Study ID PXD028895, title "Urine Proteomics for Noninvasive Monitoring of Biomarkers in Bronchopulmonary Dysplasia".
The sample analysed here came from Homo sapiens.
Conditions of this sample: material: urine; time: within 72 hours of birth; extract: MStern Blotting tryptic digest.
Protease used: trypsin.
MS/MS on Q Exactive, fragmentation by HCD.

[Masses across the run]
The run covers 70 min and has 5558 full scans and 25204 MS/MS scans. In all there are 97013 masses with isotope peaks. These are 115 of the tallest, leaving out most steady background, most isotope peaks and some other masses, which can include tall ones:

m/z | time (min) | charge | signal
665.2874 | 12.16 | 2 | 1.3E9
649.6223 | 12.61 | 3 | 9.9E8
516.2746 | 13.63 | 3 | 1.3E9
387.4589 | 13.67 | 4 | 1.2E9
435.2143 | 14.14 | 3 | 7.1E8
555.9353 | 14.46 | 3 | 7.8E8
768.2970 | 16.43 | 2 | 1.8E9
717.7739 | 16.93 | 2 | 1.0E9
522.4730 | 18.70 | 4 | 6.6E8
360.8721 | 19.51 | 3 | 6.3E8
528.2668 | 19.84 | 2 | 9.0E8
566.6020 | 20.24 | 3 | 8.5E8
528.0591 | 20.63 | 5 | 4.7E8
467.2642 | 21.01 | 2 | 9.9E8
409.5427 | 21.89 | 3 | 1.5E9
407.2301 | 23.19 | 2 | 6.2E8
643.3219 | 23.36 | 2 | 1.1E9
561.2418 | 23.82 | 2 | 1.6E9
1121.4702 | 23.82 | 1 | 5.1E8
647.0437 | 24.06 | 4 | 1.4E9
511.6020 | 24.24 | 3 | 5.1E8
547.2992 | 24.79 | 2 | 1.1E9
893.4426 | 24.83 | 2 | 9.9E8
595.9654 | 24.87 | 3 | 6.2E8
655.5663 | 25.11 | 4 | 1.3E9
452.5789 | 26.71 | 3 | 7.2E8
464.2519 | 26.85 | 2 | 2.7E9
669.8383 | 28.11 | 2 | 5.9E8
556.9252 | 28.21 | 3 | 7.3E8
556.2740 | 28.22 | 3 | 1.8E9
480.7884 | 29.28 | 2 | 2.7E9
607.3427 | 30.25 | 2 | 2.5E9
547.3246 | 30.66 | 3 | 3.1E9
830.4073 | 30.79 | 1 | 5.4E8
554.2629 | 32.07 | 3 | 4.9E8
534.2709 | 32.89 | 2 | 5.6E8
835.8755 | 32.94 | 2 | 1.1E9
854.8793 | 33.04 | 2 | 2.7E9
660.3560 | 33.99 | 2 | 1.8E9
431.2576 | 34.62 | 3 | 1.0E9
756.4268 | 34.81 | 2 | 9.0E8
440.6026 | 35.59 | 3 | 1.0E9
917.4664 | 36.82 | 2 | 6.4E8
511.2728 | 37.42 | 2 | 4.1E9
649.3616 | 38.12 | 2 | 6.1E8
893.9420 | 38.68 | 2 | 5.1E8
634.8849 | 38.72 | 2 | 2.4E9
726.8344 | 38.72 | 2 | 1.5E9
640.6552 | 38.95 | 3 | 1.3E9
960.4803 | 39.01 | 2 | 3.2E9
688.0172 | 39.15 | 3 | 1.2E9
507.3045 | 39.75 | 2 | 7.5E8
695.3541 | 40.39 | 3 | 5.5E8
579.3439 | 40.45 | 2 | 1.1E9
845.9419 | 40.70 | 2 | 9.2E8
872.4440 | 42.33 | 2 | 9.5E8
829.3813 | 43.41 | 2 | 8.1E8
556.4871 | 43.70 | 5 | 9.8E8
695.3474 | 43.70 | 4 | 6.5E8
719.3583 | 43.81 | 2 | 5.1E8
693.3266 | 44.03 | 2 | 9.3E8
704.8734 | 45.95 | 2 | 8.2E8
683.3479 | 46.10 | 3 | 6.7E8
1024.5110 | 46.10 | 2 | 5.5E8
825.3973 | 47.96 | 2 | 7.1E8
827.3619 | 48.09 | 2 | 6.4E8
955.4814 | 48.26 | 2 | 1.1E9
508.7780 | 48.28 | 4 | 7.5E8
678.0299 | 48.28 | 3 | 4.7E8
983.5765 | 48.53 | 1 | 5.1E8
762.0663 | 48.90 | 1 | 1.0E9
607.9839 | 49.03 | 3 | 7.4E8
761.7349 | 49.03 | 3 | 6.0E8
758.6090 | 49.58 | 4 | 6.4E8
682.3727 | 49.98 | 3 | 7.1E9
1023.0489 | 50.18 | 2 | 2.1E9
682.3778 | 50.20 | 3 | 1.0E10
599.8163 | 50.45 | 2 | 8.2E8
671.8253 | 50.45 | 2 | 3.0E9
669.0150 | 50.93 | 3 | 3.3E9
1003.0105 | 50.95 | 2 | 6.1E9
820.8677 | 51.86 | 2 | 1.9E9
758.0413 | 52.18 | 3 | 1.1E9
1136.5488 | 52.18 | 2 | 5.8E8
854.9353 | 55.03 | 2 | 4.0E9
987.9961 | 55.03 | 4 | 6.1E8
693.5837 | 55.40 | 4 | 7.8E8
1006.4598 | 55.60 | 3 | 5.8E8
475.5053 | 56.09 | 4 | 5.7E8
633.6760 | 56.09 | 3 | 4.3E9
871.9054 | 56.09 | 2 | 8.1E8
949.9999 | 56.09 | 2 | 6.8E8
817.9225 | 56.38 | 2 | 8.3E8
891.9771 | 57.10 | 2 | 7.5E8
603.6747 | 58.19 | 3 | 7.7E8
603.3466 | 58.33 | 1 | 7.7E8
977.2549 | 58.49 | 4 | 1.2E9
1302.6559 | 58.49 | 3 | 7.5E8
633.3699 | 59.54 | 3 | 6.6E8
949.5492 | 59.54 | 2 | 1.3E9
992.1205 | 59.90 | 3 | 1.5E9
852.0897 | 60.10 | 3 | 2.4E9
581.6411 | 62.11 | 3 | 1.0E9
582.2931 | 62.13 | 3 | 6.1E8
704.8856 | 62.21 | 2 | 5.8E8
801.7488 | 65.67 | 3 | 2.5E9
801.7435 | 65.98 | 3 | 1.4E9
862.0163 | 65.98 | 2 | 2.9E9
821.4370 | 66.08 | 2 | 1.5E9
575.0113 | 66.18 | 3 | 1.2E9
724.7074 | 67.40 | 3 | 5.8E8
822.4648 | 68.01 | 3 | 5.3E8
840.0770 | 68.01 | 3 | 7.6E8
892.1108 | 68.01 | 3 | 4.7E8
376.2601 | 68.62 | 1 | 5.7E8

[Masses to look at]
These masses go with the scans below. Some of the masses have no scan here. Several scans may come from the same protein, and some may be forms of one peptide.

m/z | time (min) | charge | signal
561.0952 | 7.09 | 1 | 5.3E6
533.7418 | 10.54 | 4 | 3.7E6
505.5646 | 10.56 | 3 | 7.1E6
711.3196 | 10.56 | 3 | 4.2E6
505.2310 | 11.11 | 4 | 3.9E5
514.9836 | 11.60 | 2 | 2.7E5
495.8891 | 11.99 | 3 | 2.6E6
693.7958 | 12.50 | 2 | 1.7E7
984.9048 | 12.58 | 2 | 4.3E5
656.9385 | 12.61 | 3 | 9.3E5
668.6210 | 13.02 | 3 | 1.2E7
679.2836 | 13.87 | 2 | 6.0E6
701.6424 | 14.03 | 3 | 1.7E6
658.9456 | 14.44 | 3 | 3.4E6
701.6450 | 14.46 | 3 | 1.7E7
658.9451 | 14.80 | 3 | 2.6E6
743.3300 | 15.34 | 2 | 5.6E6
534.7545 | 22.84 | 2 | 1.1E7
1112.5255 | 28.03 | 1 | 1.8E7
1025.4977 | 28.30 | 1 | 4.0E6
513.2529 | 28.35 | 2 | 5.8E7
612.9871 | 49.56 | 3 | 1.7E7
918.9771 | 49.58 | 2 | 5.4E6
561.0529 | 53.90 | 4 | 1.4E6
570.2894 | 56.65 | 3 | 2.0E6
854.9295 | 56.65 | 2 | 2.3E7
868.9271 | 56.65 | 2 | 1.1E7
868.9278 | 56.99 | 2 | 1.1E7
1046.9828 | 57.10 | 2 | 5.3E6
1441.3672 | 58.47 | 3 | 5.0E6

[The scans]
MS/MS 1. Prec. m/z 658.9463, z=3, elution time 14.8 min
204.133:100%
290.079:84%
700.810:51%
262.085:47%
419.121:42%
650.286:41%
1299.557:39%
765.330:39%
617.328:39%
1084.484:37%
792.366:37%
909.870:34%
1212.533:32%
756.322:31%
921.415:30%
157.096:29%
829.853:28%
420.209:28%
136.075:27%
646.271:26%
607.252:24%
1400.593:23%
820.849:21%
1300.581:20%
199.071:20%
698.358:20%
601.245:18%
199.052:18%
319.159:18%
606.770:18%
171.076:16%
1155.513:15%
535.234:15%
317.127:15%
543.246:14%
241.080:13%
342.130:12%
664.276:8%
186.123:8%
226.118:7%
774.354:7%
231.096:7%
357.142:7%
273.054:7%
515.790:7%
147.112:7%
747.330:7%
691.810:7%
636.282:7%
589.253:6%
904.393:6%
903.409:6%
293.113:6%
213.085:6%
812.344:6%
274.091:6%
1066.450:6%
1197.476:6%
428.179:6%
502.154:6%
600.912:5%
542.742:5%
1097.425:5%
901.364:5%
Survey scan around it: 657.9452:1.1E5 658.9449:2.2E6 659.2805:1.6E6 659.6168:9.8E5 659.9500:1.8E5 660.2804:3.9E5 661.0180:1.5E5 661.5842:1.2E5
Marked peaks: y2+ at 204.133, int(C[Carbamidomethyl]E) at 290.079, y13++ at 700.810, int(C[Carbamidomethyl]E-CO) at 262.085, int(C[Carbamidomethyl]EE) at 419.121, y12++ at 650.286, y12+ at 1299.557, y14++ at 765.330, y9+ at 1084.484, y7+ at 792.366, y16++ at 909.870, y11+ at 1212.533, y14-H2O++ at 756.322, y8+ at 921.415, b2+ at 157.096, y15++ at 829.853, y4+ at 420.209, Y immonium at 136.075, y6-H2O+ at 646.271, y15-H2O++ at 820.849, y3+ at 319.159, y11++ at 606.770, y10+ at 1155.513, y5+ at 535.234, b3+ at 317.127, y6+ at 664.276, y2-H2O+ at 186.123, y7-H2O+ at 774.354, int(ET) at 231.096, y1+ at 147.112, y13-H2O++ at 691.810, y8-NH3+ at 904.393, y8-H2O+ at 903.409, int(YE) at 293.113, int(ET-H2O) at 213.085, y9++ at 542.742
Interpretation: GVC[Carbamidomethyl]EETSGAYEKT[Formyl]DTDGK
Confidence: 0.90

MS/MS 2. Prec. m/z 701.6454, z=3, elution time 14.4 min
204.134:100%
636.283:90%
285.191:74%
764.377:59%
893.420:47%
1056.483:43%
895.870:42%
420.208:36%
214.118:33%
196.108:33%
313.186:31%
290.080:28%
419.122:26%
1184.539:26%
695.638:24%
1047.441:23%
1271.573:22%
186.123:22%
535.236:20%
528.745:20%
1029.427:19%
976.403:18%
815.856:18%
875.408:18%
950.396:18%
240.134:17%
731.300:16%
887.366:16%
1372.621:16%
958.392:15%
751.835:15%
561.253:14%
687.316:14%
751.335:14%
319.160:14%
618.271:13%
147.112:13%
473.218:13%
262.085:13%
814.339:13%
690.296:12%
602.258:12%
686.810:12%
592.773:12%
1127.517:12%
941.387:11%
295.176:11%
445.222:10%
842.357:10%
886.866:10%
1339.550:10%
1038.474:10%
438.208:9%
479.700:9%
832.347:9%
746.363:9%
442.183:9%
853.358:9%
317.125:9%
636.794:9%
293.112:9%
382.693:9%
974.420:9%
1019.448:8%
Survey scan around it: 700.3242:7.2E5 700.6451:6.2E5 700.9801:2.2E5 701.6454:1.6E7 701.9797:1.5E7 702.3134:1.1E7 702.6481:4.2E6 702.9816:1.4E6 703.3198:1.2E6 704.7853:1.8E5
Against scan 1, the neutral mass is about 128.10 Da heavier. The peaks in common include scan 1's y1+, y2+, y3+, y4+ and y5+.
Marked peaks: y2+ at 204.134, y6+ at 636.283, a3+ at 285.191, y7+ at 764.377, y8+ at 893.420, y9+ at 1056.483, y16++ at 895.870, y4+ at 420.208, b2+ at 214.118, b2-H2O+ at 196.108, b3+ at 313.186, int(C[Carbamidomethyl]E) at 290.080, int(C[Carbamidomethyl]EE) at 419.122, y11+ at 1184.539, prec-H2O+++ at 695.638, b10+ at 1047.441, y12+ at 1271.573, a2+ at 186.123, y5+ at 535.236, y9++ at 528.745, b10-H2O+ at 1029.427, b9+ at 976.403, y15++ at 815.856, y8-H2O+ at 875.408, b17++ at 950.396, b6+ at 731.300, y16-NH3++ at 887.366, y13+ at 1372.621, b9-H2O+ at 958.392, y14++ M+1 at 751.835, y13++ M+1 at 687.316, y14++ at 751.335, y3+ at 319.160, y6-H2O+ at 618.271, y1+ at 147.112, b4+ at 473.218, int(C[Carbamidomethyl]E-CO) at 262.085, b7-H2O+ at 814.339, b5+ at 602.258, y13++ at 686.810, y11++ at 592.773, y10+ at 1127.517, b17-H2O++ at 941.387, b3-H2O+ at 295.176, a4+ at 445.222, b15++ at 842.357, y16-H2O++ at 886.866, b12+ at 1339.550, y9-H2O+ at 1038.474, y8-H2O++ at 438.208, b9-H2O++ at 479.700, b7+ at 832.347, y7-H2O+ at 746.363, int(GVC[Carbamidomethyl]) at 317.125, int(YE) at 293.112, y7++ at 382.693, a10+ at 1019.448
Interpretation: [Formyl]-KGVC[Carbamidomethyl]EETSGAYEKTDTDGK
Confidence: 0.90

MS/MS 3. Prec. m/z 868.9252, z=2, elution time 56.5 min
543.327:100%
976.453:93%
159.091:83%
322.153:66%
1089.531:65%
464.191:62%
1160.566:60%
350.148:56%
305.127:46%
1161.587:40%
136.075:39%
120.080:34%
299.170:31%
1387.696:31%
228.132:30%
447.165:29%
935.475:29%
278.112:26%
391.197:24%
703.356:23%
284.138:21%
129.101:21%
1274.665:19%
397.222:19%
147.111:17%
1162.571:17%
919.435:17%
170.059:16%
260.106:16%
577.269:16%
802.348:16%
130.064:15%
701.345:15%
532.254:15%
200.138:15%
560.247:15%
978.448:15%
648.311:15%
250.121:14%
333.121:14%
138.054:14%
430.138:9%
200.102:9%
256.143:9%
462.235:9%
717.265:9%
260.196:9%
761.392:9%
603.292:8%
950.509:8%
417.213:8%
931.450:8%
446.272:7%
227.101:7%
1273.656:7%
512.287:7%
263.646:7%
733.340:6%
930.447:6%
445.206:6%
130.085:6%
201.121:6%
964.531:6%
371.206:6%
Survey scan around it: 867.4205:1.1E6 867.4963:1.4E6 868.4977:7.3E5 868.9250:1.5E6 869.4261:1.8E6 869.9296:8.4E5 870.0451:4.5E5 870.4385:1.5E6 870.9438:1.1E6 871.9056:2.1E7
Marked peaks: y4+ at 543.327, y8+ at 976.453, W immonium at 159.091, a2+ at 322.153, y9+ at 1089.531, b3+ at 464.191, y10+ at 1160.566, b2+ at 350.148, Y immonium at 136.075, int(NLA) at 299.170, y12+ at 1387.696, int(NL) at 228.132, b3-NH3+ at 447.165, int(YN) at 278.112, int(YNL) at 391.197, y5+ at 703.356, int(PW) at 284.138, y1-H2O+ at 129.101, int(PWL) at 397.222, y1+ at 147.111, y7+ at 919.435, b4+ at 577.269, int(NL-CO) at 200.138, b4-NH3+ at 560.247, b5+ at 648.311, int(PW-CO) at 256.143, int(YNLA) at 462.235, y2+ at 260.196, b6+ at 761.392, y3+ at 446.272, y11+ at 1273.656, y1-NH3+ at 130.085
Interpretation: WYNLAIGS[Formyl]TC[Carbamidomethyl]PWLK
Confidence: 0.45
Also possible: WYNLAIGST[Formyl]C[Carbamidomethyl]PWLK (0.40)
The doubt is over which residue is modified.

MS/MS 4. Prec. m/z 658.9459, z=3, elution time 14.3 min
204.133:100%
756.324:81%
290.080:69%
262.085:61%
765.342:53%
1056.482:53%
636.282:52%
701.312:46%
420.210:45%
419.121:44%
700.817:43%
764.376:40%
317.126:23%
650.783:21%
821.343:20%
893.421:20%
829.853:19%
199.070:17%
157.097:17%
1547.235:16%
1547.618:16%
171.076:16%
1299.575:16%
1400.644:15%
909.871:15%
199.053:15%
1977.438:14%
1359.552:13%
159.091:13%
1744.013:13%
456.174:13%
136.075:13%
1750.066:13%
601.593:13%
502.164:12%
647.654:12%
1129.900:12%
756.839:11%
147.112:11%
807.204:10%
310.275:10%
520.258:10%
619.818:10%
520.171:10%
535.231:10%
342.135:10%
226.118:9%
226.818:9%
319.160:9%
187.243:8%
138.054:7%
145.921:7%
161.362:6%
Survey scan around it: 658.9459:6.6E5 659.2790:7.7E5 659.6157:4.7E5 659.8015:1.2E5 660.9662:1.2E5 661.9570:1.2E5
Same precursor as scan 1. A modification may sit on another residue here, which would move the fragments between the two sites. Recurring here: scan 1's y3+, y4+, y5+, y12+, y13++, y14++, y15++ and y16++.
Marked peaks: y2+ at 204.133, y14-H2O++ at 756.324, int(C[Carbamidomethyl]E) at 290.080, int(C[Carbamidomethyl]E-CO) at 262.085, y14++ at 765.342, y9+ at 1056.482, y6+ at 636.282, y4+ at 420.210, int(C[Carbamidomethyl]EE) at 419.121, y13++ at 700.817, y7+ at 764.376, b3+ at 317.126, y15-NH3++ at 821.343, y8+ at 893.421, y15++ at 829.853, b2+ at 157.097, y12+ at 1299.575, y16++ at 909.871, Y immonium at 136.075, y1+ at 147.112, int(C[Carbamidomethyl]EET) at 520.171, y5+ at 535.231, y3+ at 319.160
Interpretation: GVC[Carbamidomethyl]EETS[Formyl]GAYEKTDTDGK
Confidence: 0.75
Also possible: GVC[Carbamidomethyl]EET[Formyl]SGAYEKTDTDGK (0.10); something unlisted (0.15)
The doubt is over which residue is modified.

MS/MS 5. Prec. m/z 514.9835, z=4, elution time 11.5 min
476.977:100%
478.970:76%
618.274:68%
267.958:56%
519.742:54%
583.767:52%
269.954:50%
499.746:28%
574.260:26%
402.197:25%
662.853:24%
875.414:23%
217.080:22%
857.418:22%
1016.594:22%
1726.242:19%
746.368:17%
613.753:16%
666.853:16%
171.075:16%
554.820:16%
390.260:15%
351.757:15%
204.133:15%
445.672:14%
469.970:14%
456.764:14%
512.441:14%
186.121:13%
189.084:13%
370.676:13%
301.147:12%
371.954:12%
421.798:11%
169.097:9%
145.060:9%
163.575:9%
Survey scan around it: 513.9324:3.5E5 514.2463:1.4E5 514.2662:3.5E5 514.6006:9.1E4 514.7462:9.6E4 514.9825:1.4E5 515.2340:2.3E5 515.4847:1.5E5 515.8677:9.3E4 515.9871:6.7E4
Marked peaks: y6+ at 618.274, y9++ at 519.742, y11++ at 583.767, b5+ at 574.260, y4+ at 402.197, y8+ at 875.414, y7+ at 746.368, y2+ at 204.133, b2+ at 186.121, y3+ at 301.147, b2-NH3+ at 169.097
Interpretation: KGVC[Carbamidomethyl]EETSGAYEKTDTD[Dehydrated]GK
Confidence: 0.80
Also possible: KGVC[Carbamidomethyl]EETSGAYEKTDT[Dehydrated]DGK (0.05); something unlisted (0.15)
The doubt is over which residue is modified.

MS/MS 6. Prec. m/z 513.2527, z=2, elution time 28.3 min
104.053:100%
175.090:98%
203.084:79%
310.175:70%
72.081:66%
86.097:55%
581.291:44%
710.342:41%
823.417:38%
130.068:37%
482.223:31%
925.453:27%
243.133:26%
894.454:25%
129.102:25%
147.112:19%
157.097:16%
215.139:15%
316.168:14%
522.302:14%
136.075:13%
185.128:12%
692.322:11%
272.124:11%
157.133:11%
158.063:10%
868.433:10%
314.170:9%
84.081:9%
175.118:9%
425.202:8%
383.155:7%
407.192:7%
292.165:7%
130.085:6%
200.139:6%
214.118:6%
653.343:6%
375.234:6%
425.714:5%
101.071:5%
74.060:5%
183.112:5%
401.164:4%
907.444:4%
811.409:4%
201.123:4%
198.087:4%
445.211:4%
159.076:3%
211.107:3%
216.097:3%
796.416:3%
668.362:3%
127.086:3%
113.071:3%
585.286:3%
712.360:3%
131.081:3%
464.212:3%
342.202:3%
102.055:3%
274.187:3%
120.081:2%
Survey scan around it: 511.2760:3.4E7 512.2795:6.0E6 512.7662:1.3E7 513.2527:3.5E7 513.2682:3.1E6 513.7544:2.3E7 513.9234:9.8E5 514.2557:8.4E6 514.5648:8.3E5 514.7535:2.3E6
Marked peaks: M immonium at 104.053, a2+ at 175.090, b2+ at 203.084, y2+ at 310.175, V immonium at 72.081, L/I immonium at 86.097, y5+ at 581.291, y7+ at 823.417, y4+ at 482.223, int(LE) at 243.133, y8+ at 894.454, y1-H2O+ at 129.102, y1+ at 147.112, int(LE-CO) at 215.139, b3+ at 316.168, Y immonium at 136.075, int(AL) at 185.128, y6-H2O+ at 692.322, int(VGD) at 272.124, int(AL-CO) at 157.133, int(ALE) at 314.170, K-NH3 immonium at 84.081, y3+ at 425.202, y3-H2O+ at 407.192, y2-H2O+ at 292.165, y1-NH3+ at 130.085, int(EVGD) at 401.164, b4+ at 445.211, y4-H2O+ at 464.212, int(LEV) at 342.202, E immonium at 102.055
Interpretation: MALEVGDYK
Confidence: 0.99
Probable second peptide in the scan: VGGTGMFTVR (2+), giving b2+ at 157.097, y1+ at 175.118, b3+ at 214.118, y2+ at 274.187, y3+ at 375.234, y4+ at 522.302, y5+ at 653.343, y7+ at 811.409, y8+ at 868.433, y9+ at 925.453

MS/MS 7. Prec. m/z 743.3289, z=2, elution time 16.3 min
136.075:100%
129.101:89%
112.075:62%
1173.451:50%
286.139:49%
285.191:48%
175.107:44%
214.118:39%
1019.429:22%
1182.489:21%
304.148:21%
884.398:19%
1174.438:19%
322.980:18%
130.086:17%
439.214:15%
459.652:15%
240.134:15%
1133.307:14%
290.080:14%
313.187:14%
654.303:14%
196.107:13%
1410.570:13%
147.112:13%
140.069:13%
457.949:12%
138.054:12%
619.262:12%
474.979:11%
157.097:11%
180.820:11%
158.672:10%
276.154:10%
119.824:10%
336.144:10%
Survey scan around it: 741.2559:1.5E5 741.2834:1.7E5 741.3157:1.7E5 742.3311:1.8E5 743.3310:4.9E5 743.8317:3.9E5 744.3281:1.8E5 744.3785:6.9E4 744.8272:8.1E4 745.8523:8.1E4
Relative to scan 2, this peptide measures about 617.27 Da lighter. Recurring here: scan 2's b2+, b3+ and y1+. Moved by the same mass: that scan's y8+ to 276.154 (y2+ here), y9+ to 439.214 (y3+ here), y12+ to 654.303 (y6+ here).
Marked peaks: Y immonium at 136.075, a1+ at 129.101, y10+ at 1173.451, a3+ at 285.191, b2+ at 214.118, y8+ at 884.398, y1-NH3+ at 130.086, y3+ at 439.214, int(C[Carbamidomethyl]E) at 290.080, b3+ at 313.187, y6+ at 654.303, b2-H2O+ at 196.107, y1+ at 147.112, b1+ at 157.097, y2+ at 276.154
Interpretation: [Formyl]-KGVC[Carbamidomethyl]EETSGAYEK
Confidence: 0.70
Also possible: K[Formyl]GVC[Carbamidomethyl]EETSGAYEK (0.20)
The doubt is over which residue is modified.

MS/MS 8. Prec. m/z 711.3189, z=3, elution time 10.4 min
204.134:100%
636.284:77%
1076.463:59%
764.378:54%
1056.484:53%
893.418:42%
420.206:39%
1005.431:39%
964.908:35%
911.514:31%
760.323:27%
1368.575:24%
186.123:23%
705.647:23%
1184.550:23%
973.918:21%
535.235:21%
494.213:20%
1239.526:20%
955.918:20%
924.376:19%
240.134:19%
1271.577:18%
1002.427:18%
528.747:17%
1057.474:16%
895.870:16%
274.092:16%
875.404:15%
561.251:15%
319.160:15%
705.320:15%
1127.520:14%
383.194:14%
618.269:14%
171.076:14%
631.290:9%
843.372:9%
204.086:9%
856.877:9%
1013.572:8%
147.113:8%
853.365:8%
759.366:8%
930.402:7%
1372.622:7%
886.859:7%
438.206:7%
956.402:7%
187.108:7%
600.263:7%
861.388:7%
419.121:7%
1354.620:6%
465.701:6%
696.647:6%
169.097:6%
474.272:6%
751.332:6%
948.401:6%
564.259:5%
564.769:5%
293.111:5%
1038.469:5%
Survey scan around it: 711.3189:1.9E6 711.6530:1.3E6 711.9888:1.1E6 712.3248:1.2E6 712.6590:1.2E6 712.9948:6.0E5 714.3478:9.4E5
Marked peaks: y2+ at 204.134, y6+ at 636.284, b10+ at 1076.463, y7+ at 764.378, y9+ at 1056.484, y8+ at 893.418, y4+ at 420.206, b9+ at 1005.431, b17++ at 964.908, b6+ at 760.323, b12+ at 1368.575, b2+ at 186.123, prec-NH3+++ at 705.647, y11+ at 1184.550, y17++ at 973.918, y5+ at 535.235, b9-H2O++ at 494.213, b11+ at 1239.526, b17-H2O++ at 955.918, y16++ at 924.376, y12+ at 1271.577, y18++ at 1002.427, y9++ at 528.747, y8-H2O+ at 875.404, y3+ at 319.160, prec-H2O+++ at 705.320, y10+ at 1127.520, y6-H2O+ at 618.269, b5+ at 631.290, b7-H2O+ at 843.372, b15++ at 856.877, y1+ at 147.113, b8-H2O+ at 930.402, y13+ at 1372.622, y8-H2O++ at 438.206, b17-NH3++ at 956.402, y2-NH3+ at 187.108, b7+ at 861.388, y13-H2O+ at 1354.620, b8-H2O++ at 465.701, b2-NH3+ at 169.097, y14++ at 751.332, b8+ at 948.401, y10++ at 564.259, int(YE) at 293.111, y9-H2O+ at 1038.469
Interpretation: KGVC[Carbamidomethyl]E[Carbamidomethyl]ETSGAYEKTDTDGK
Confidence: 0.40
Also possible: K[Carbamidomethyl]GVC[Carbamidomethyl]EETSGAYEKTDTDGK (0.30); something unlisted (0.30)
The doubt is over which residue is modified.

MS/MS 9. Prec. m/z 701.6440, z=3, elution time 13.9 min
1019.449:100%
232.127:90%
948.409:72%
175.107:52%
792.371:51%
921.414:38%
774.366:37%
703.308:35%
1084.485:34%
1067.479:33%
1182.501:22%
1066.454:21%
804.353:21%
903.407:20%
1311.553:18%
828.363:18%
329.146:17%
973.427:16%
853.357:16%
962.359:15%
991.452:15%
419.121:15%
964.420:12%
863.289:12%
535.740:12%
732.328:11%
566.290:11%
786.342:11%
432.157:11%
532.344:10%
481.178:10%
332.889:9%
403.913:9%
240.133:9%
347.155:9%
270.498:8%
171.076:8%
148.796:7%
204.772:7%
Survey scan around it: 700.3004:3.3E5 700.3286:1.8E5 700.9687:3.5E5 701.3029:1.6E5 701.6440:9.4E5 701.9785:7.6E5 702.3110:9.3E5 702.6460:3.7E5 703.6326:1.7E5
Marked peaks: no assignments
Interpretation: unidentified

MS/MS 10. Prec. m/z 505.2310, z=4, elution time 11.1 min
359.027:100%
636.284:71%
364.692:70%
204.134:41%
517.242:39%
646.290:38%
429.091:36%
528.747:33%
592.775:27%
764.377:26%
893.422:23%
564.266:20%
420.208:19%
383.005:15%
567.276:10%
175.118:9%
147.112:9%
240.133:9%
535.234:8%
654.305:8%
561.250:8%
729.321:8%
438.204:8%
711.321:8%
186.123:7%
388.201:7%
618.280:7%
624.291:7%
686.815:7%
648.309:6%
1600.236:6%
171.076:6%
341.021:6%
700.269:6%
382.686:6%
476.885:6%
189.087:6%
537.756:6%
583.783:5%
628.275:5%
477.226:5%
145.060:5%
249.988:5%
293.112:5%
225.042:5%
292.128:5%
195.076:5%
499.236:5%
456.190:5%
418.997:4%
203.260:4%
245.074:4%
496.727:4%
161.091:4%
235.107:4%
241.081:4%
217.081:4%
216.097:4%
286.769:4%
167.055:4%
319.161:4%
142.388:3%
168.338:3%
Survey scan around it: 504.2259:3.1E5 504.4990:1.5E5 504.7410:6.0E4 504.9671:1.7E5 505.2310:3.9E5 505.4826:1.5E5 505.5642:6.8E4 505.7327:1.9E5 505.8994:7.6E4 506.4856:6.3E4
Compared with scan 2, the neutral mass is about 85.02 Da lighter. Shared peaks include that scan's y5+, y6+, y7+, y7++, y8+, y9++, y11++ and y13++. Shifted by that mass: that scan's b4+ to 388.201, b5+ to 517.242, b6+ to 646.290.
Marked peaks: y6+ at 636.284, y2+ at 204.134, b5+ at 517.242, b6+ at 646.290, y9++ at 528.747, y11++ at 592.775, y7+ at 764.377, y8+ at 893.422, y10++ at 564.266, y4+ at 420.208, y1+ at 147.112, y5+ at 535.234, b7-H2O+ at 729.321, y8-H2O++ at 438.204, b2+ at 186.123, b4+ at 388.201, y6-H2O+ at 618.280, y13++ at 686.815, int(TS-H2O) at 171.076, y7++ at 382.686, int(TS) at 189.087, b6-H2O+ at 628.275, int(SG) at 145.060, int(YE) at 293.112, int(GAY) at 292.128, b5-H2O+ at 499.236, int(TS-CO) at 161.091, int(AY) at 235.107, int(TD) at 217.081, int(SGA) at 216.097, y3+ at 319.161
Interpretation: KGVCEETSGAYEKTDTDGK
Confidence: 0.99

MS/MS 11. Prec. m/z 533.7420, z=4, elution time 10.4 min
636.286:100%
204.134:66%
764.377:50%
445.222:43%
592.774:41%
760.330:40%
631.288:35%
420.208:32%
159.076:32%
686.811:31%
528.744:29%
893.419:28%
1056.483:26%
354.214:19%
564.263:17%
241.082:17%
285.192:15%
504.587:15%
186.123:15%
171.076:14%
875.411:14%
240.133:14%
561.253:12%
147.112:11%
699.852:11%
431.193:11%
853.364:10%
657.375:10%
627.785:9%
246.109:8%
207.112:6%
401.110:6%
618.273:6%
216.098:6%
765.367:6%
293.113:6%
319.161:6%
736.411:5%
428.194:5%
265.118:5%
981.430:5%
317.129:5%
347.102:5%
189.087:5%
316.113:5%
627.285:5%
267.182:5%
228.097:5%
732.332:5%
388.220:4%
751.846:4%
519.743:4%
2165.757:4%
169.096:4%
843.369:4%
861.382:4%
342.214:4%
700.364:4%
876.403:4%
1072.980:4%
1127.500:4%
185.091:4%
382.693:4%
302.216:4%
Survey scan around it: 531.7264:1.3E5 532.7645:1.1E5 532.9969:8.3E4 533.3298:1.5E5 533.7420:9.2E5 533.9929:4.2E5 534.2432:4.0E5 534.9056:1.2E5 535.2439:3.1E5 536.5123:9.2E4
Compared with scan 10, the neutral mass is about 114.04 Da heavier. Shared peaks include scan 10's y6+, y7+, y7++, y8+, y9++, y10++, y11++ and y13++. Shifted by that mass: scan 10's b5+ to 631.288, b6+ to 760.330.
Marked peaks: y6+ at 636.286, y2+ at 204.134, y7+ at 764.377, b4+ at 445.222, y11++ at 592.774, b6+ at 760.330, b5+ at 631.288, y4+ at 420.208, y13++ at 686.811, y9++ at 528.744, y8+ at 893.419, y9+ at 1056.483, y10++ at 564.263, b3+ at 285.192, b2+ at 186.123, int(TS-H2O) at 171.076, y8-H2O+ at 875.411, y1+ at 147.112, b7++ at 431.193, int(TSG) at 246.109, y6-H2O+ at 618.273, int(SGA) at 216.098, int(YE) at 293.113, y3+ at 319.161, b4-NH3+ at 428.194, int(YE-CO) at 265.118, int(GVC[Carbamidomethyl]) at 317.129, int(C[Carbamidomethyl]E[Carbamidomethyl]) at 347.102, int(TS) at 189.087, int(E[Carbamidomethyl]E) at 316.113, y12-H2O++ at 627.285, b3-H2O+ at 267.182, int(TSG-H2O) at 228.097, a6+ at 732.332, y9-H2O++ at 519.743, b2-NH3+ at 169.096, b7-H2O+ at 843.369, b7+ at 861.382, y8-NH3+ at 876.403, y7++ at 382.693
Interpretation: KGVC[Carbamidomethyl]E[Carbamidomethyl]ETSGAYEKTDTDGK
Confidence: 0.70
Also possible: something unlisted (0.30)

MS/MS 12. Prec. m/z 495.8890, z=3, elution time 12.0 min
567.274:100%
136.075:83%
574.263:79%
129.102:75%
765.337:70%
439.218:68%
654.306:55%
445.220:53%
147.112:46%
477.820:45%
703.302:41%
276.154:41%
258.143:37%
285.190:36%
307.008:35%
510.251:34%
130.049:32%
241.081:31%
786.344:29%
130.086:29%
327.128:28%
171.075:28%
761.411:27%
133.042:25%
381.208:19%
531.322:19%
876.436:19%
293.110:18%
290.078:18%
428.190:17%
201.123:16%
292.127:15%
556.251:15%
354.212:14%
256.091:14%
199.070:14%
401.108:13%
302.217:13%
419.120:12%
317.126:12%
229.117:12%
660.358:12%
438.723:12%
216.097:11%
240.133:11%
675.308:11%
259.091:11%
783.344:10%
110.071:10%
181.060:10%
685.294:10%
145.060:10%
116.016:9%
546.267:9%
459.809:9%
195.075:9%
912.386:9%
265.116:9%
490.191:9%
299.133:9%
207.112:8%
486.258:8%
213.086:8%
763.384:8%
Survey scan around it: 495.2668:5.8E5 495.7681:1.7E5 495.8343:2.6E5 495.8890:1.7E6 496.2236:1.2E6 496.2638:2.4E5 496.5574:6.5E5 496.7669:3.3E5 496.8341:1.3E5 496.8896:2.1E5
Compared with scan 2, the neutral mass is about 617.27 Da lighter. Recurring here: scan 2's y1+. Moved by the same mass: that scan's y8+ to 276.154 (y2+ here), y9+ to 439.218 (y3+ here), y10+ to 510.251 (y4+ here), y11+ to 567.274 (y5+ here), y12+ to 654.306 (y6+ here).
Marked peaks: y5+ at 567.274, Y immonium at 136.075, b5+ at 574.263, y1-H2O+ at 129.102, y7-H2O+ at 765.337, y3+ at 439.218, y6+ at 654.306, b4+ at 445.220, y1+ at 147.112, b6+ at 703.302, y2+ at 276.154, y2-H2O+ at 258.143, b3+ at 285.190, y4+ at 510.251, int(EE-H2O) at 241.081, y1-NH3+ at 130.086, C(cam) immonium at 133.042, int(YE) at 293.110, int(C[Carbamidomethyl]E) at 290.078, b4-NH3+ at 428.190, int(GAY) at 292.127, b5-H2O+ at 556.251, int(C[Carbamidomethyl]EE-H2O) at 401.108, int(C[Carbamidomethyl]EE) at 419.120, int(GVC[Carbamidomethyl]) at 317.126, int(SGA) at 216.097, a6+ at 675.308, int(EE) at 259.091, y7+ at 783.344, b6-H2O+ at 685.294, int(SG) at 145.060, a5+ at 546.267, y8+ at 912.386, int(YE-CO) at 265.116
Interpretation: KGVC[Carbamidomethyl]EET[Formyl]SGAYEK
Confidence: 0.85
Also possible: something unlisted (0.15)

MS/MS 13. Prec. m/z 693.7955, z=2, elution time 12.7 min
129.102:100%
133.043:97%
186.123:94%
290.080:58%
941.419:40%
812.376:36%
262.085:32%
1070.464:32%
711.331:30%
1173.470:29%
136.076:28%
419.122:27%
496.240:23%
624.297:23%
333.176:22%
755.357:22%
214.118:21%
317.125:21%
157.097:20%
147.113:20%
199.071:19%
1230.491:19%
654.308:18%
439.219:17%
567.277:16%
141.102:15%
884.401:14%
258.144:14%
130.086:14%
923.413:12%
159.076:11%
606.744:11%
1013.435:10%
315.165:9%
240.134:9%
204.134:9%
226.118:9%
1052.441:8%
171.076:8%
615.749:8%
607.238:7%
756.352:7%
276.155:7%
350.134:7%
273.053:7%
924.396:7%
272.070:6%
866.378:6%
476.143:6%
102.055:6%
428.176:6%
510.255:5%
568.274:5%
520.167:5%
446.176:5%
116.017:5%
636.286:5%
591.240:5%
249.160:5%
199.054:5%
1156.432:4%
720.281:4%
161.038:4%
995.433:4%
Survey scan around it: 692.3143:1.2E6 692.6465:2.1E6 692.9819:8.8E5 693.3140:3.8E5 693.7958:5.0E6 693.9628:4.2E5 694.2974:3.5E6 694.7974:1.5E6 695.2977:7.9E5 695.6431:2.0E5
Marked peaks: a2+ at 129.102, C(cam) immonium at 133.043, int(C[Carbamidomethyl]E) at 290.080, y8+ at 941.419, y7+ at 812.376, int(C[Carbamidomethyl]E-CO) at 262.085, y9+ at 1070.464, y6+ at 711.331, Y immonium at 136.076, int(C[Carbamidomethyl]EE) at 419.122, y3+ at 496.240, y5+ at 624.297, y2+ at 333.176, b3+ at 317.125, b2+ at 157.097, y1+ at 147.113, y10+ at 1230.491, y4+ at 567.277, y1-NH3+ at 130.086, y8-H2O+ at 923.413, y10-H2O++ at 606.744, y2-H2O+ at 315.165, y10++ at 615.749, y10-NH3++ at 607.238, int(YE[Carbamidomethyl]) at 350.134, y8-NH3+ at 924.396, int(C[Carbamidomethyl]E-H2O) at 272.070, E immonium at 102.055, int(C[Carbamidomethyl]EET) at 520.167
Interpretation: GVC[Carbamidomethyl]EETSGAYE[Carbamidomethyl]K
Confidence: 0.45
Also possible: GVC[Carbamidomethyl]EE[Carbamidomethyl]TSGAYEK (0.25); something unlisted (0.30)
The doubt is over which residue is modified.

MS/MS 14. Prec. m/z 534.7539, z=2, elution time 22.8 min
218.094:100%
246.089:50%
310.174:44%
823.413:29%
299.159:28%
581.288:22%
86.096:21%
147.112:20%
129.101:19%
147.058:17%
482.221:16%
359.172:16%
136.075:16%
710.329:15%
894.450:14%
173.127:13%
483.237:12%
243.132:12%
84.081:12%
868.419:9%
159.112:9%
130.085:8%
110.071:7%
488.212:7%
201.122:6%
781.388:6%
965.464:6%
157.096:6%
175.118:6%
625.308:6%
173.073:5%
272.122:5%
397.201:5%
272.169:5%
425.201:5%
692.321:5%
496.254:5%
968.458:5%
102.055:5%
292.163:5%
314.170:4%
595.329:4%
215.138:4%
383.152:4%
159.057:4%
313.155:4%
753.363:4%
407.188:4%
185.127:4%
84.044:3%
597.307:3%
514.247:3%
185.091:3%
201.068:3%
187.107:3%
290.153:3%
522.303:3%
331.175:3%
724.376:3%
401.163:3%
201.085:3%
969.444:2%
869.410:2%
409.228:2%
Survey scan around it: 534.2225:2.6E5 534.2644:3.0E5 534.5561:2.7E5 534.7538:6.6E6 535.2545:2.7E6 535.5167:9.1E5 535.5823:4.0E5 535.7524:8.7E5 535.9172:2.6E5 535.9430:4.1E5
Relative to scan 6, the neutral mass is about 43.00 Da heavier. The peaks in common include scan 6's y1+, y2+, y3+, y4+, y5+, y7+ and y8+. Shifted by that mass: that scan's b2+ to 246.089, b3+ to 359.172, b4+ to 488.212.
Marked peaks: a2+ at 218.094, b2+ at 246.089, y2+ at 310.174, y7+ at 823.413, y5+ at 581.288, L/I immonium at 86.096, y1+ at 147.112, y1-H2O+ at 129.101, a1+ at 147.058, y4+ at 482.221, b3+ at 359.172, Y immonium at 136.075, y6+ at 710.329, y8+ at 894.450, int(LE) at 243.132, K-NH3 immonium at 84.081, y1-NH3+ at 130.085, b4+ at 488.212, int(VG) at 157.096, int(VGD) at 272.122, y3+ at 425.201, y6-H2O+ at 692.321, E immonium at 102.055, y2-H2O+ at 292.163, int(ALE) at 314.170, int(LE-CO) at 215.138, y3-H2O+ at 407.188, int(AL) at 185.127, E-H2O immonium at 84.044, a3+ at 331.175, int(EVGD) at 401.163
Interpretation: [Carbamyl]-MALEVGDYK
Confidence: 0.90

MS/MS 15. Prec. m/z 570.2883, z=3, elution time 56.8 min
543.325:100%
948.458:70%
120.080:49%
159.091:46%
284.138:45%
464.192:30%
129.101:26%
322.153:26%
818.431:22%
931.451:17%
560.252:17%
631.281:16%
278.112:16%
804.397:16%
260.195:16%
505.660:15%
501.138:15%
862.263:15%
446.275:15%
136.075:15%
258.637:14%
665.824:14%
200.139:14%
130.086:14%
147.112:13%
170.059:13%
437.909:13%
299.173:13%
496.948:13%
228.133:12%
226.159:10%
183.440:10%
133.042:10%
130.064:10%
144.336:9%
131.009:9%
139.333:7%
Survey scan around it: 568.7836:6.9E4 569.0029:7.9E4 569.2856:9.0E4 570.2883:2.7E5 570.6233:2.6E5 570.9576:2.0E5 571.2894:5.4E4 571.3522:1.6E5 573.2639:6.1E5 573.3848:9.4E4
Marked peaks: y4+ at 543.325, y8+ at 948.458, W immonium at 159.091, int(PW) at 284.138, b3+ at 464.192, y1-H2O+ at 129.101, a2+ at 322.153, b4-NH3+ at 560.252, b5-NH3+ at 631.281, int(YN) at 278.112, y6+ at 804.397, y2+ at 260.195, y3+ at 446.275, Y immonium at 136.075, int(NL-CO) at 200.139, y1-NH3+ at 130.086, y1+ at 147.112, int(NL) at 228.133, C(cam) immonium at 133.042
Interpretation: WYNLAIGSTC[Carbamidomethyl]PWLK
Confidence: 0.99

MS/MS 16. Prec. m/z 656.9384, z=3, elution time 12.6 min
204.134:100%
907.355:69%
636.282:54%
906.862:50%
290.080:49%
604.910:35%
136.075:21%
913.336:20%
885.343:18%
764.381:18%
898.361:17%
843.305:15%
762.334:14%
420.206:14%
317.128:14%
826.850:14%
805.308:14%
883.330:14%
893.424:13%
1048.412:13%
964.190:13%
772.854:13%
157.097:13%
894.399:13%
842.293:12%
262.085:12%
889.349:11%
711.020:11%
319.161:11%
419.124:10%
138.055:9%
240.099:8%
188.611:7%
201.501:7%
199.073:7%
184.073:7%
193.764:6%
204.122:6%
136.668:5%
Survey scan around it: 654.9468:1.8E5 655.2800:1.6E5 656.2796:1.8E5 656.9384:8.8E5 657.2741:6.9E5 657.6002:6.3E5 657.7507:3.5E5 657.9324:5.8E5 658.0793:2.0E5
Compared with scan 1, the neutral mass is about 6.02 Da lighter. Recurring here: that scan's b2+, b3+, y2+, y3+ and y4+. Shifted by that mass, divided by the ion's charge: scan 1's y14++ to 762.334, y15++ to 826.850, y16++ to 906.862.
Marked peaks: y2+ at 204.134, y6+ at 636.282, y16++ at 906.862, int(C[Carbamidomethyl]E) at 290.080, y16+++ at 604.910, Y immonium at 136.075, b9+ at 913.336, a9+ at 885.343, y7+ at 764.381, y16-NH3++ at 898.361, y14++ at 762.334, y4+ at 420.206, b3+ at 317.128, y15++ at 826.850, b16++ at 883.330, y8+ at 893.424, b2+ at 157.097, b8+ at 842.293, int(C[Carbamidomethyl]E-CO) at 262.085, y3+ at 319.161
Interpretation: GVC[Carbamidomethyl]EETSGAYEKTDTDGK with a sodium ion in place of a proton (+21.982 Da); the site is not settled
Confidence: 0.90

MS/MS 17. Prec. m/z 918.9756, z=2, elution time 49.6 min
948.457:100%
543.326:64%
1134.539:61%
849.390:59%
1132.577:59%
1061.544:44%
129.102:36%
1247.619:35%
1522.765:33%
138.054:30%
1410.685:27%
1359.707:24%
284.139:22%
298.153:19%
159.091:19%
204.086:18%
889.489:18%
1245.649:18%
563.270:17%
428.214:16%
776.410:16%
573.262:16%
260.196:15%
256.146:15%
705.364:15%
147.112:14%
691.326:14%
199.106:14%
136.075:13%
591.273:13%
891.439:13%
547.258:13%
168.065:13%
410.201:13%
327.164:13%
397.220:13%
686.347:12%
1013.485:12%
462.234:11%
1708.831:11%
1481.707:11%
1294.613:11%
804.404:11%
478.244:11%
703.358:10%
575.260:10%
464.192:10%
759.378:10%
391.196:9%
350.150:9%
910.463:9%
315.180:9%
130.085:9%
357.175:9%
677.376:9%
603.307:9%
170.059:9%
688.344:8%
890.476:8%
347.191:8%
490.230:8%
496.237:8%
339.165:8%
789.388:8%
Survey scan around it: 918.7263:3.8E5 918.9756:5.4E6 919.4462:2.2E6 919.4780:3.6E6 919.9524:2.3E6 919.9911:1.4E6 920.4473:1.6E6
Relative to scan 15, the neutral mass is about 128.09 Da heavier. The peaks in common include that scan's y1+, y2+, y4+, y6+ and y8+.
Marked peaks: y8+ at 948.457, y4+ at 543.326, y10+ at 1132.577, y9+ at 1061.544, y1-H2O+ at 129.102, y13+ at 1522.765, y12+ at 1359.707, int(PW) at 284.139, b2-NH3+ at 298.153, W immonium at 159.091, b7+ at 889.489, y11+ at 1245.649, b6+ at 776.410, y2+ at 260.196, b5+ at 705.364, y1+ at 147.112, Y immonium at 136.075, y7+ at 891.439, int(PWL) at 397.220, int(YNLA) at 462.234, y14+ at 1708.831, b11+ at 1294.613, y6+ at 804.404, b3+ at 478.244, y5+ at 703.358, b4-NH3+ at 575.260, int(WYN) at 464.192, b6-NH3+ at 759.378, int(YNL) at 391.196, int(WY) at 350.150, prec-NH3++ at 910.463, b2+ at 315.180, y1-NH3+ at 130.085, a5+ at 677.376, b5-NH3+ at 688.344, b13++ at 789.388
Interpretation: KWYNLAIGSTC[Carbamidomethyl]PWLK
Confidence: 0.99

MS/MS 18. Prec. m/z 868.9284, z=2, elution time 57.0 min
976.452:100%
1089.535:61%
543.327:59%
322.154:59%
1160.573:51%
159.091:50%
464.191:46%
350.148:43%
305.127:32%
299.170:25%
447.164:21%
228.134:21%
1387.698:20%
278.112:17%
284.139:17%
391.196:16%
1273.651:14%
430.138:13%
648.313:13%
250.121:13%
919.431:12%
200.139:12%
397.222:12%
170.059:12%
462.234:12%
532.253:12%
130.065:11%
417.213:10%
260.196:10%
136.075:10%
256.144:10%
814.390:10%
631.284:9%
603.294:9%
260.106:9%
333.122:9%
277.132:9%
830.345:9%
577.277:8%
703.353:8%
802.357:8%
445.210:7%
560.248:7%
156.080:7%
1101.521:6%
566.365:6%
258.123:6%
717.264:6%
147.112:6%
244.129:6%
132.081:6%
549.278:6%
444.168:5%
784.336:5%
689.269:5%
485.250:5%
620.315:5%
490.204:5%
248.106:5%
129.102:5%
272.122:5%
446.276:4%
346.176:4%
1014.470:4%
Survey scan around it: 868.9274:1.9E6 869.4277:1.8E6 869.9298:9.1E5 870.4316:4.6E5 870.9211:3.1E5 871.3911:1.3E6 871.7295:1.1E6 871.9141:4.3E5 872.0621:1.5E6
Relative to scan 15, this peptide measures about 28.00 Da heavier. The peaks in common include scan 15's b3+, y1+, y2+, y3+ and y4+. Moved by the same mass: scan 15's y8+ to 976.452.
Marked peaks: y8+ at 976.452, y9+ at 1089.535, y4+ at 543.327, a2+ at 322.154, y10+ at 1160.573, W immonium at 159.091, b3+ at 464.191, b2+ at 350.148, int(NLA) at 299.170, b3-NH3+ at 447.164, int(NL) at 228.134, y12+ at 1387.698, int(YN) at 278.112, int(PW) at 284.139, int(YNL) at 391.196, y11+ at 1273.651, b5+ at 648.313, y7+ at 919.431, int(NL-CO) at 200.139, int(PWL) at 397.222, int(YNLA) at 462.234, y2+ at 260.196, Y immonium at 136.075, int(PW-CO) at 256.144, y6-H2O+ at 814.390, b5-NH3+ at 631.284, b4+ at 577.277, y5+ at 703.353, b4-NH3+ at 560.248, y1+ at 147.112, a4+ at 549.278, int(C[Carbamidomethyl]PW) at 444.168, a5+ at 620.315, y1-H2O+ at 129.102, y3+ at 446.276
Interpretation: WYNLAIGST[Formyl]C[Carbamidomethyl]PWLK
Confidence: 0.60
Also possible: WYNLAIGS[Formyl]TC[Carbamidomethyl]PWLK (0.30)
The doubt is over which residue is modified.

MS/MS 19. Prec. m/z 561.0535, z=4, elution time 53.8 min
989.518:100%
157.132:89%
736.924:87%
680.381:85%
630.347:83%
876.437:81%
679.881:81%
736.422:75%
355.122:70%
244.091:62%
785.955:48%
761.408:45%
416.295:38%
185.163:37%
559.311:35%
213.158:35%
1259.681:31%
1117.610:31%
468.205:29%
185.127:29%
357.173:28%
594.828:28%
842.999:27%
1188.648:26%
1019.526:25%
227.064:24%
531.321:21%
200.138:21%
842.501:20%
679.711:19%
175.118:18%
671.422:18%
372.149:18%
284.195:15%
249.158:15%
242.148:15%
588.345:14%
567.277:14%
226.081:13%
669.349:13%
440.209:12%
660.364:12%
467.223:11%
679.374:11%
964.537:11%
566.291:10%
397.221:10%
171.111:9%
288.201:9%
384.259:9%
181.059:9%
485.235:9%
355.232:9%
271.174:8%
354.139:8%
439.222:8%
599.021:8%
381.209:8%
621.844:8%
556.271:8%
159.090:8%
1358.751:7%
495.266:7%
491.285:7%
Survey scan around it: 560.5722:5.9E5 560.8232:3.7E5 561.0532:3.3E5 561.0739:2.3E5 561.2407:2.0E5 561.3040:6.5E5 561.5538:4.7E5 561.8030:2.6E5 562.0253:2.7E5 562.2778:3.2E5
Marked peaks: b5-H2O+ at 630.347, y9+ at 1019.526, y5+ at 671.422, a2+ at 249.158, W immonium at 159.090
Interpretation: IYGKWYNLAIGSTCPWLKK
Confidence: 0.40
Also possible: something unlisted (0.60)

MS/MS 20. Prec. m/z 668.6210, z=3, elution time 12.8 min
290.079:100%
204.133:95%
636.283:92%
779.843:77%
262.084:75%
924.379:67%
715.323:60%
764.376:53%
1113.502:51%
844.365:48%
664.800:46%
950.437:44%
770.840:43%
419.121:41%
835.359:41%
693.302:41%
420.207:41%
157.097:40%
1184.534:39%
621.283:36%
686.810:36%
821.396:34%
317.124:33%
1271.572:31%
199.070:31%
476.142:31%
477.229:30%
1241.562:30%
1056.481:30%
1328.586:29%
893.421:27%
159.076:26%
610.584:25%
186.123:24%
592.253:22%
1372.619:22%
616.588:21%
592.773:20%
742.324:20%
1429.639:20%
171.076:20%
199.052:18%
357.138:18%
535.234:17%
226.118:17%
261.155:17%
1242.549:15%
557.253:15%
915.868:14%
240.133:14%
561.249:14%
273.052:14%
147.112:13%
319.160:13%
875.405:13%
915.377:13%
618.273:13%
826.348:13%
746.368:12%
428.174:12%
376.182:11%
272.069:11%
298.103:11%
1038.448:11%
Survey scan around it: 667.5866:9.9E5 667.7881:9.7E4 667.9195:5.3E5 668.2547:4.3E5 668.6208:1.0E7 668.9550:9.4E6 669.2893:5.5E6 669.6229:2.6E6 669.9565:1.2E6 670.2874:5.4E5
Marked peaks: int(C[Carbamidomethyl]E) at 290.079, y2+ at 204.133, y6+ at 636.283, y14++ at 779.843, int(C[Carbamidomethyl]E-CO) at 262.084, y16++ at 924.379, y13++ at 715.323, y7+ at 764.376, y9+ at 1113.502, y15++ at 844.365, y12++ at 664.800, y8+ at 950.437, y14-H2O++ at 770.840, int(C[Carbamidomethyl]EE) at 419.121, y15-H2O++ at 835.359, y4+ at 420.207, b2+ at 157.097, y10+ at 1184.534, y11++ at 621.283, b3+ at 317.124, y11+ at 1241.562, y12+ at 1328.586, y2-H2O+ at 186.123, y16+++ at 616.588, y10++ at 592.773, y13+ at 1429.639, y5+ at 535.234, y9++ at 557.253, y16-NH3++ at 915.868, y1+ at 147.112, y3+ at 319.160, y16-H2O++ at 915.377, y6-H2O+ at 618.273, y7-H2O+ at 746.368, int(C[Carbamidomethyl]E-H2O) at 272.069
Interpretation: GVC[Carbamidomethyl]EETSGAYE[Carbamidomethyl]KTDTDGK
Confidence: 0.40
Also possible: GVC[Carbamidomethyl]EETSGAYEKTD[Carbamidomethyl]TDGK (0.15); GVC[Carbamidomethyl]EETSGAYEKTDTD[Carbamidomethyl]GK (0.10); something unlisted (0.35)
The doubt is over which residue is modified.

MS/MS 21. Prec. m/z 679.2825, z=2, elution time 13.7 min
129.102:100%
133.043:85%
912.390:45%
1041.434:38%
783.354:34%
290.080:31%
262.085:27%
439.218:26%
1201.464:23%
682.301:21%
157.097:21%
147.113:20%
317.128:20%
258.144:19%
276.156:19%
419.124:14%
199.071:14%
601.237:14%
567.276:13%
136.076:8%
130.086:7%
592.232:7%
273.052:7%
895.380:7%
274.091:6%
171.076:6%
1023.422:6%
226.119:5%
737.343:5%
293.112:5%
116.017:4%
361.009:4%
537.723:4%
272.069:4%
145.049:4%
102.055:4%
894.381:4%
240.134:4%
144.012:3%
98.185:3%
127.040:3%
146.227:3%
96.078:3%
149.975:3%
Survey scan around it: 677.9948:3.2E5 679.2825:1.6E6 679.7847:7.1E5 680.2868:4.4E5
Relative to scan 12, the neutral mass is about 128.09 Da lighter. Shared peaks include that scan's y1+, y2+, y3+, y5+, y7+ and y8+. Moved by the same mass: scan 12's b3+ to 157.097 (b2+ here), b4+ to 317.128 (b3+ here).
Marked peaks: a2+ at 129.102, C(cam) immonium at 133.043, y8+ at 912.390, y9+ at 1041.434, y7+ at 783.354, int(C[Carbamidomethyl]E) at 290.080, int(C[Carbamidomethyl]E-CO) at 262.085, y3+ at 439.218, y10+ at 1201.464, y6+ at 682.301, b2+ at 157.097, y1+ at 147.113, b3+ at 317.128, y2-H2O+ at 258.144, y2+ at 276.156, int(C[Carbamidomethyl]EE) at 419.124, y10++ at 601.237, y5+ at 567.276, Y immonium at 136.076, y1-NH3+ at 130.086, y10-H2O++ at 592.232, y9-H2O+ at 1023.422, int(YE) at 293.112, int(C[Carbamidomethyl]E-H2O) at 272.069, E immonium at 102.055, y8-H2O+ at 894.381
Interpretation: GVC[Carbamidomethyl]EETS[Formyl]GAYEK
Confidence: 0.90

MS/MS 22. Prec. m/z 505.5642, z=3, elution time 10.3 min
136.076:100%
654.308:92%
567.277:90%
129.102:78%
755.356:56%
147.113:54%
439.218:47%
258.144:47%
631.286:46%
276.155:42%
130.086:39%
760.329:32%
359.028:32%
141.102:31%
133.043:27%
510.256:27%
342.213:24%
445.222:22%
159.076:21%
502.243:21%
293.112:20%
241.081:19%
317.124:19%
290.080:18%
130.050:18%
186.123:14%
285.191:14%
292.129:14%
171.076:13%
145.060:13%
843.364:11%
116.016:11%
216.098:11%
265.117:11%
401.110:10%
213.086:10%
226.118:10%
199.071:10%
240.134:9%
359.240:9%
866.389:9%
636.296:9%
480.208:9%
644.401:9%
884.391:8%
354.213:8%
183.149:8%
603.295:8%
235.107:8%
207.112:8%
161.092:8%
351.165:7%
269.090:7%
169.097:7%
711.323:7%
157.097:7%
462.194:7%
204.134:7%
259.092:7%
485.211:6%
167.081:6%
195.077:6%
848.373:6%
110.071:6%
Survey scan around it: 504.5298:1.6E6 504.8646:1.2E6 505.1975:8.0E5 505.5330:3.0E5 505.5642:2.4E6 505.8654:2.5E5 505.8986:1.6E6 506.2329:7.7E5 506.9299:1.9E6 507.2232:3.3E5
Marked peaks: Y immonium at 136.076, y6+ at 654.308, y5+ at 567.277, y1-H2O+ at 129.102, y7+ at 755.356, y1+ at 147.113, y3+ at 439.218, y2-H2O+ at 258.144, b5+ at 631.286, y2+ at 276.155, y1-NH3+ at 130.086, b6+ at 760.329, C(cam) immonium at 133.043, y4+ at 510.256, b3+ at 342.213, b4+ at 502.243, int(YE) at 293.112, int(EE-H2O) at 241.081, int(C[Carbamidomethyl]E) at 290.080, int(GAY) at 292.129, int(SG) at 145.060, b7-H2O+ at 843.364, int(SGA) at 216.098, int(YE-CO) at 265.117, b2-NH3+ at 226.118, y8-H2O+ at 866.389, y6-H2O+ at 636.296, y8+ at 884.391, a5+ at 603.295, int(AY) at 235.107, int(AY-CO) at 207.112, int(GV) at 157.097, int(EE) at 259.092, b4-NH3+ at 485.211
Interpretation: K[Carbamidomethyl]GVC[Carbamidomethyl]EETSGAYEK
Confidence: 0.35
Also possible: KGVC[Carbamidomethyl]E[Carbamidomethyl]ETSGAYEK (0.35); something unlisted (0.30)
The doubt is over which residue is modified.

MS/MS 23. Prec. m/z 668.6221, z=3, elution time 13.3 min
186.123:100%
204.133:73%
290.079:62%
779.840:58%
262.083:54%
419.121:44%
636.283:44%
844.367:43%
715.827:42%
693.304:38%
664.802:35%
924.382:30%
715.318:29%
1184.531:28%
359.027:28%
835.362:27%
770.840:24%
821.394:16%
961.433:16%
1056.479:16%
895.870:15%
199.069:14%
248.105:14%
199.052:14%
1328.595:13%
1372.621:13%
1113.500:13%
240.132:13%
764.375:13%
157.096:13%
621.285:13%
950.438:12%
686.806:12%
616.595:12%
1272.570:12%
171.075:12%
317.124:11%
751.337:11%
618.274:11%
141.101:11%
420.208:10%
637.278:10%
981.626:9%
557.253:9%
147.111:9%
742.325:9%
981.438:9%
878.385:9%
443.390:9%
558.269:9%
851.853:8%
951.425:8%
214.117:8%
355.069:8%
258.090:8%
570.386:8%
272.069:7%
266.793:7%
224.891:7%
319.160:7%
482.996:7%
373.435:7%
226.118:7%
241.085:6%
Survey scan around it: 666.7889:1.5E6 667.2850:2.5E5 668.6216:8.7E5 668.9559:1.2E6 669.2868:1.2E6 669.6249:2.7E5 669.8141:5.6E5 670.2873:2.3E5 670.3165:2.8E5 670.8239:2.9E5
Marked peaks: y2-H2O+ at 186.123, y2+ at 204.133, int(C[Carbamidomethyl]E) at 290.079, y14++ at 779.840, int(C[Carbamidomethyl]E-CO) at 262.083, int(C[Carbamidomethyl]EE) at 419.121, y6+ at 636.283, y15++ at 844.367, y12++ at 664.802, y16++ at 924.382, y13++ at 715.318, y10+ at 1184.531, y15-H2O++ at 835.362, y14-H2O++ at 770.840, y12+ at 1328.595, y9+ at 1113.500, y7+ at 764.375, b2+ at 157.096, y11++ at 621.285, y8+ at 950.438, b3+ at 317.124, y6-H2O+ at 618.274, y4+ at 420.208, y9++ at 557.253, y1+ at 147.111, int(C[Carbamidomethyl]E-H2O) at 272.069, y3+ at 319.160
Interpretation: GVC[Carbamidomethyl]EETSGAYE[Carbamidomethyl]KTDTDGK
Confidence: 0.50
Also possible: GVC[Carbamidomethyl]EETSGAYEKTD[Carbamidomethyl]TDGK (0.15); GVC[Carbamidomethyl]EETSGAYEK[Carbamidomethyl]TDTDGK (0.10); something unlisted (0.25)
The doubt is over which residue is modified.

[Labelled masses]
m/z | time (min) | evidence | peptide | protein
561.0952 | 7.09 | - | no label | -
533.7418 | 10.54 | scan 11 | KGVC[Carbamidomethyl]E[Carbamidomethyl]ETSGAYEKTDTDGK (uncertain) | AMBP, if the peptide is right
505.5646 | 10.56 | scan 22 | K[Carbamidomethyl]GVC[Carbamidomethyl]EETSGAYEK (only a guess) | AMBP, if the peptide is right
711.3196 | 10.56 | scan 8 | KGVC[Carbamidomethyl]E[Carbamidomethyl]ETSGAYEKTDTDGK (only a guess) | AMBP, if the peptide is right
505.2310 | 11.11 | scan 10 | KGVCEETSGAYEKTDTDGK | AMBP
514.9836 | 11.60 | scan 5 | KGVC[Carbamidomethyl]EETSGAYEKTDTD[Dehydrated]GK (site uncertain) | AMBP
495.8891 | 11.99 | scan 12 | KGVC[Carbamidomethyl]EET[Formyl]SGAYEK | AMBP
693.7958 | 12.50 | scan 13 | GVC[Carbamidomethyl]EETSGAYE[Carbamidomethyl]K (only a guess) | AMBP, if the peptide is right
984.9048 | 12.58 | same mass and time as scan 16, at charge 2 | GVC[Carbamidomethyl]EETSGAYEKTDTDGK with a sodium ion in place of a proton (+21.982 Da) (unlocalised) | AMBP
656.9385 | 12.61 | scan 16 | GVC[Carbamidomethyl]EETSGAYEKTDTDGK, carrying a sodium ion in place of a proton (+21.982 Da) at an undetermined site | AMBP
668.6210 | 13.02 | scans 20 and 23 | GVC[Carbamidomethyl]EETSGAYE[Carbamidomethyl]KTDTDGK (only a guess) | AMBP, if the peptide is right
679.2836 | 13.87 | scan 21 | GVC[Carbamidomethyl]EETS[Formyl]GAYEK | AMBP
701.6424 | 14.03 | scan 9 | no label | -
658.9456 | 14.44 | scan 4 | GVC[Carbamidomethyl]EETS[Formyl]GAYEKTDTDGK (site uncertain) | AMBP
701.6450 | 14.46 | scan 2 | [Formyl]-KGVC[Carbamidomethyl]EETSGAYEKTDTDGK | AMBP
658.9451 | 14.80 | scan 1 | GVC[Carbamidomethyl]EETSGAYEKT[Formyl]DTDGK | AMBP
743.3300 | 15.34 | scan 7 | [Formyl]-KGVC[Carbamidomethyl]EETSGAYEK (site uncertain) | AMBP
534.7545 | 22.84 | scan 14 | [Carbamyl]-MALEVGDYK | CDH1
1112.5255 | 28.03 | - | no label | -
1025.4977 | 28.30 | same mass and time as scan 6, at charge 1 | MALEVGDYK | CDH1
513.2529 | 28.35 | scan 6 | MALEVGDYK | CDH1
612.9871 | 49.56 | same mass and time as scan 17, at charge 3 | KWYNLAIGSTC[Carbamidomethyl]PWLK | AMBP
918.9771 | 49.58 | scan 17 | KWYNLAIGSTC[Carbamidomethyl]PWLK | AMBP
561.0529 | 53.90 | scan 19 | IYGKWYNLAIGSTCPWLKK (only a guess) | AMBP, if the peptide is right
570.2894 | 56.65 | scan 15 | WYNLAIGSTC[Carbamidomethyl]PWLK | AMBP
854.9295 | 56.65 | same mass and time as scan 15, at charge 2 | WYNLAIGSTC[Carbamidomethyl]PWLK | AMBP
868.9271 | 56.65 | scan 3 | WYNLAIGS[Formyl]TC[Carbamidomethyl]PWLK (site uncertain) | AMBP
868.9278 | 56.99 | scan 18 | WYNLAIGST[Formyl]C[Carbamidomethyl]PWLK (site uncertain) | AMBP
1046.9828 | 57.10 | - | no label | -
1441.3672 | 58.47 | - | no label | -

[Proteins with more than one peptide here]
- Scans 1, 2, 3, 4, 5, 7, 10, 12, 15, 16, 17, 18 and 21: 6 peptides of Protein AMBP (AMBP, P02760). These scans cover residues 43-57 and 88-106 of its 352 residues. Scans 8, 11, 13, 19, 20, 22 and 23 may belong here too.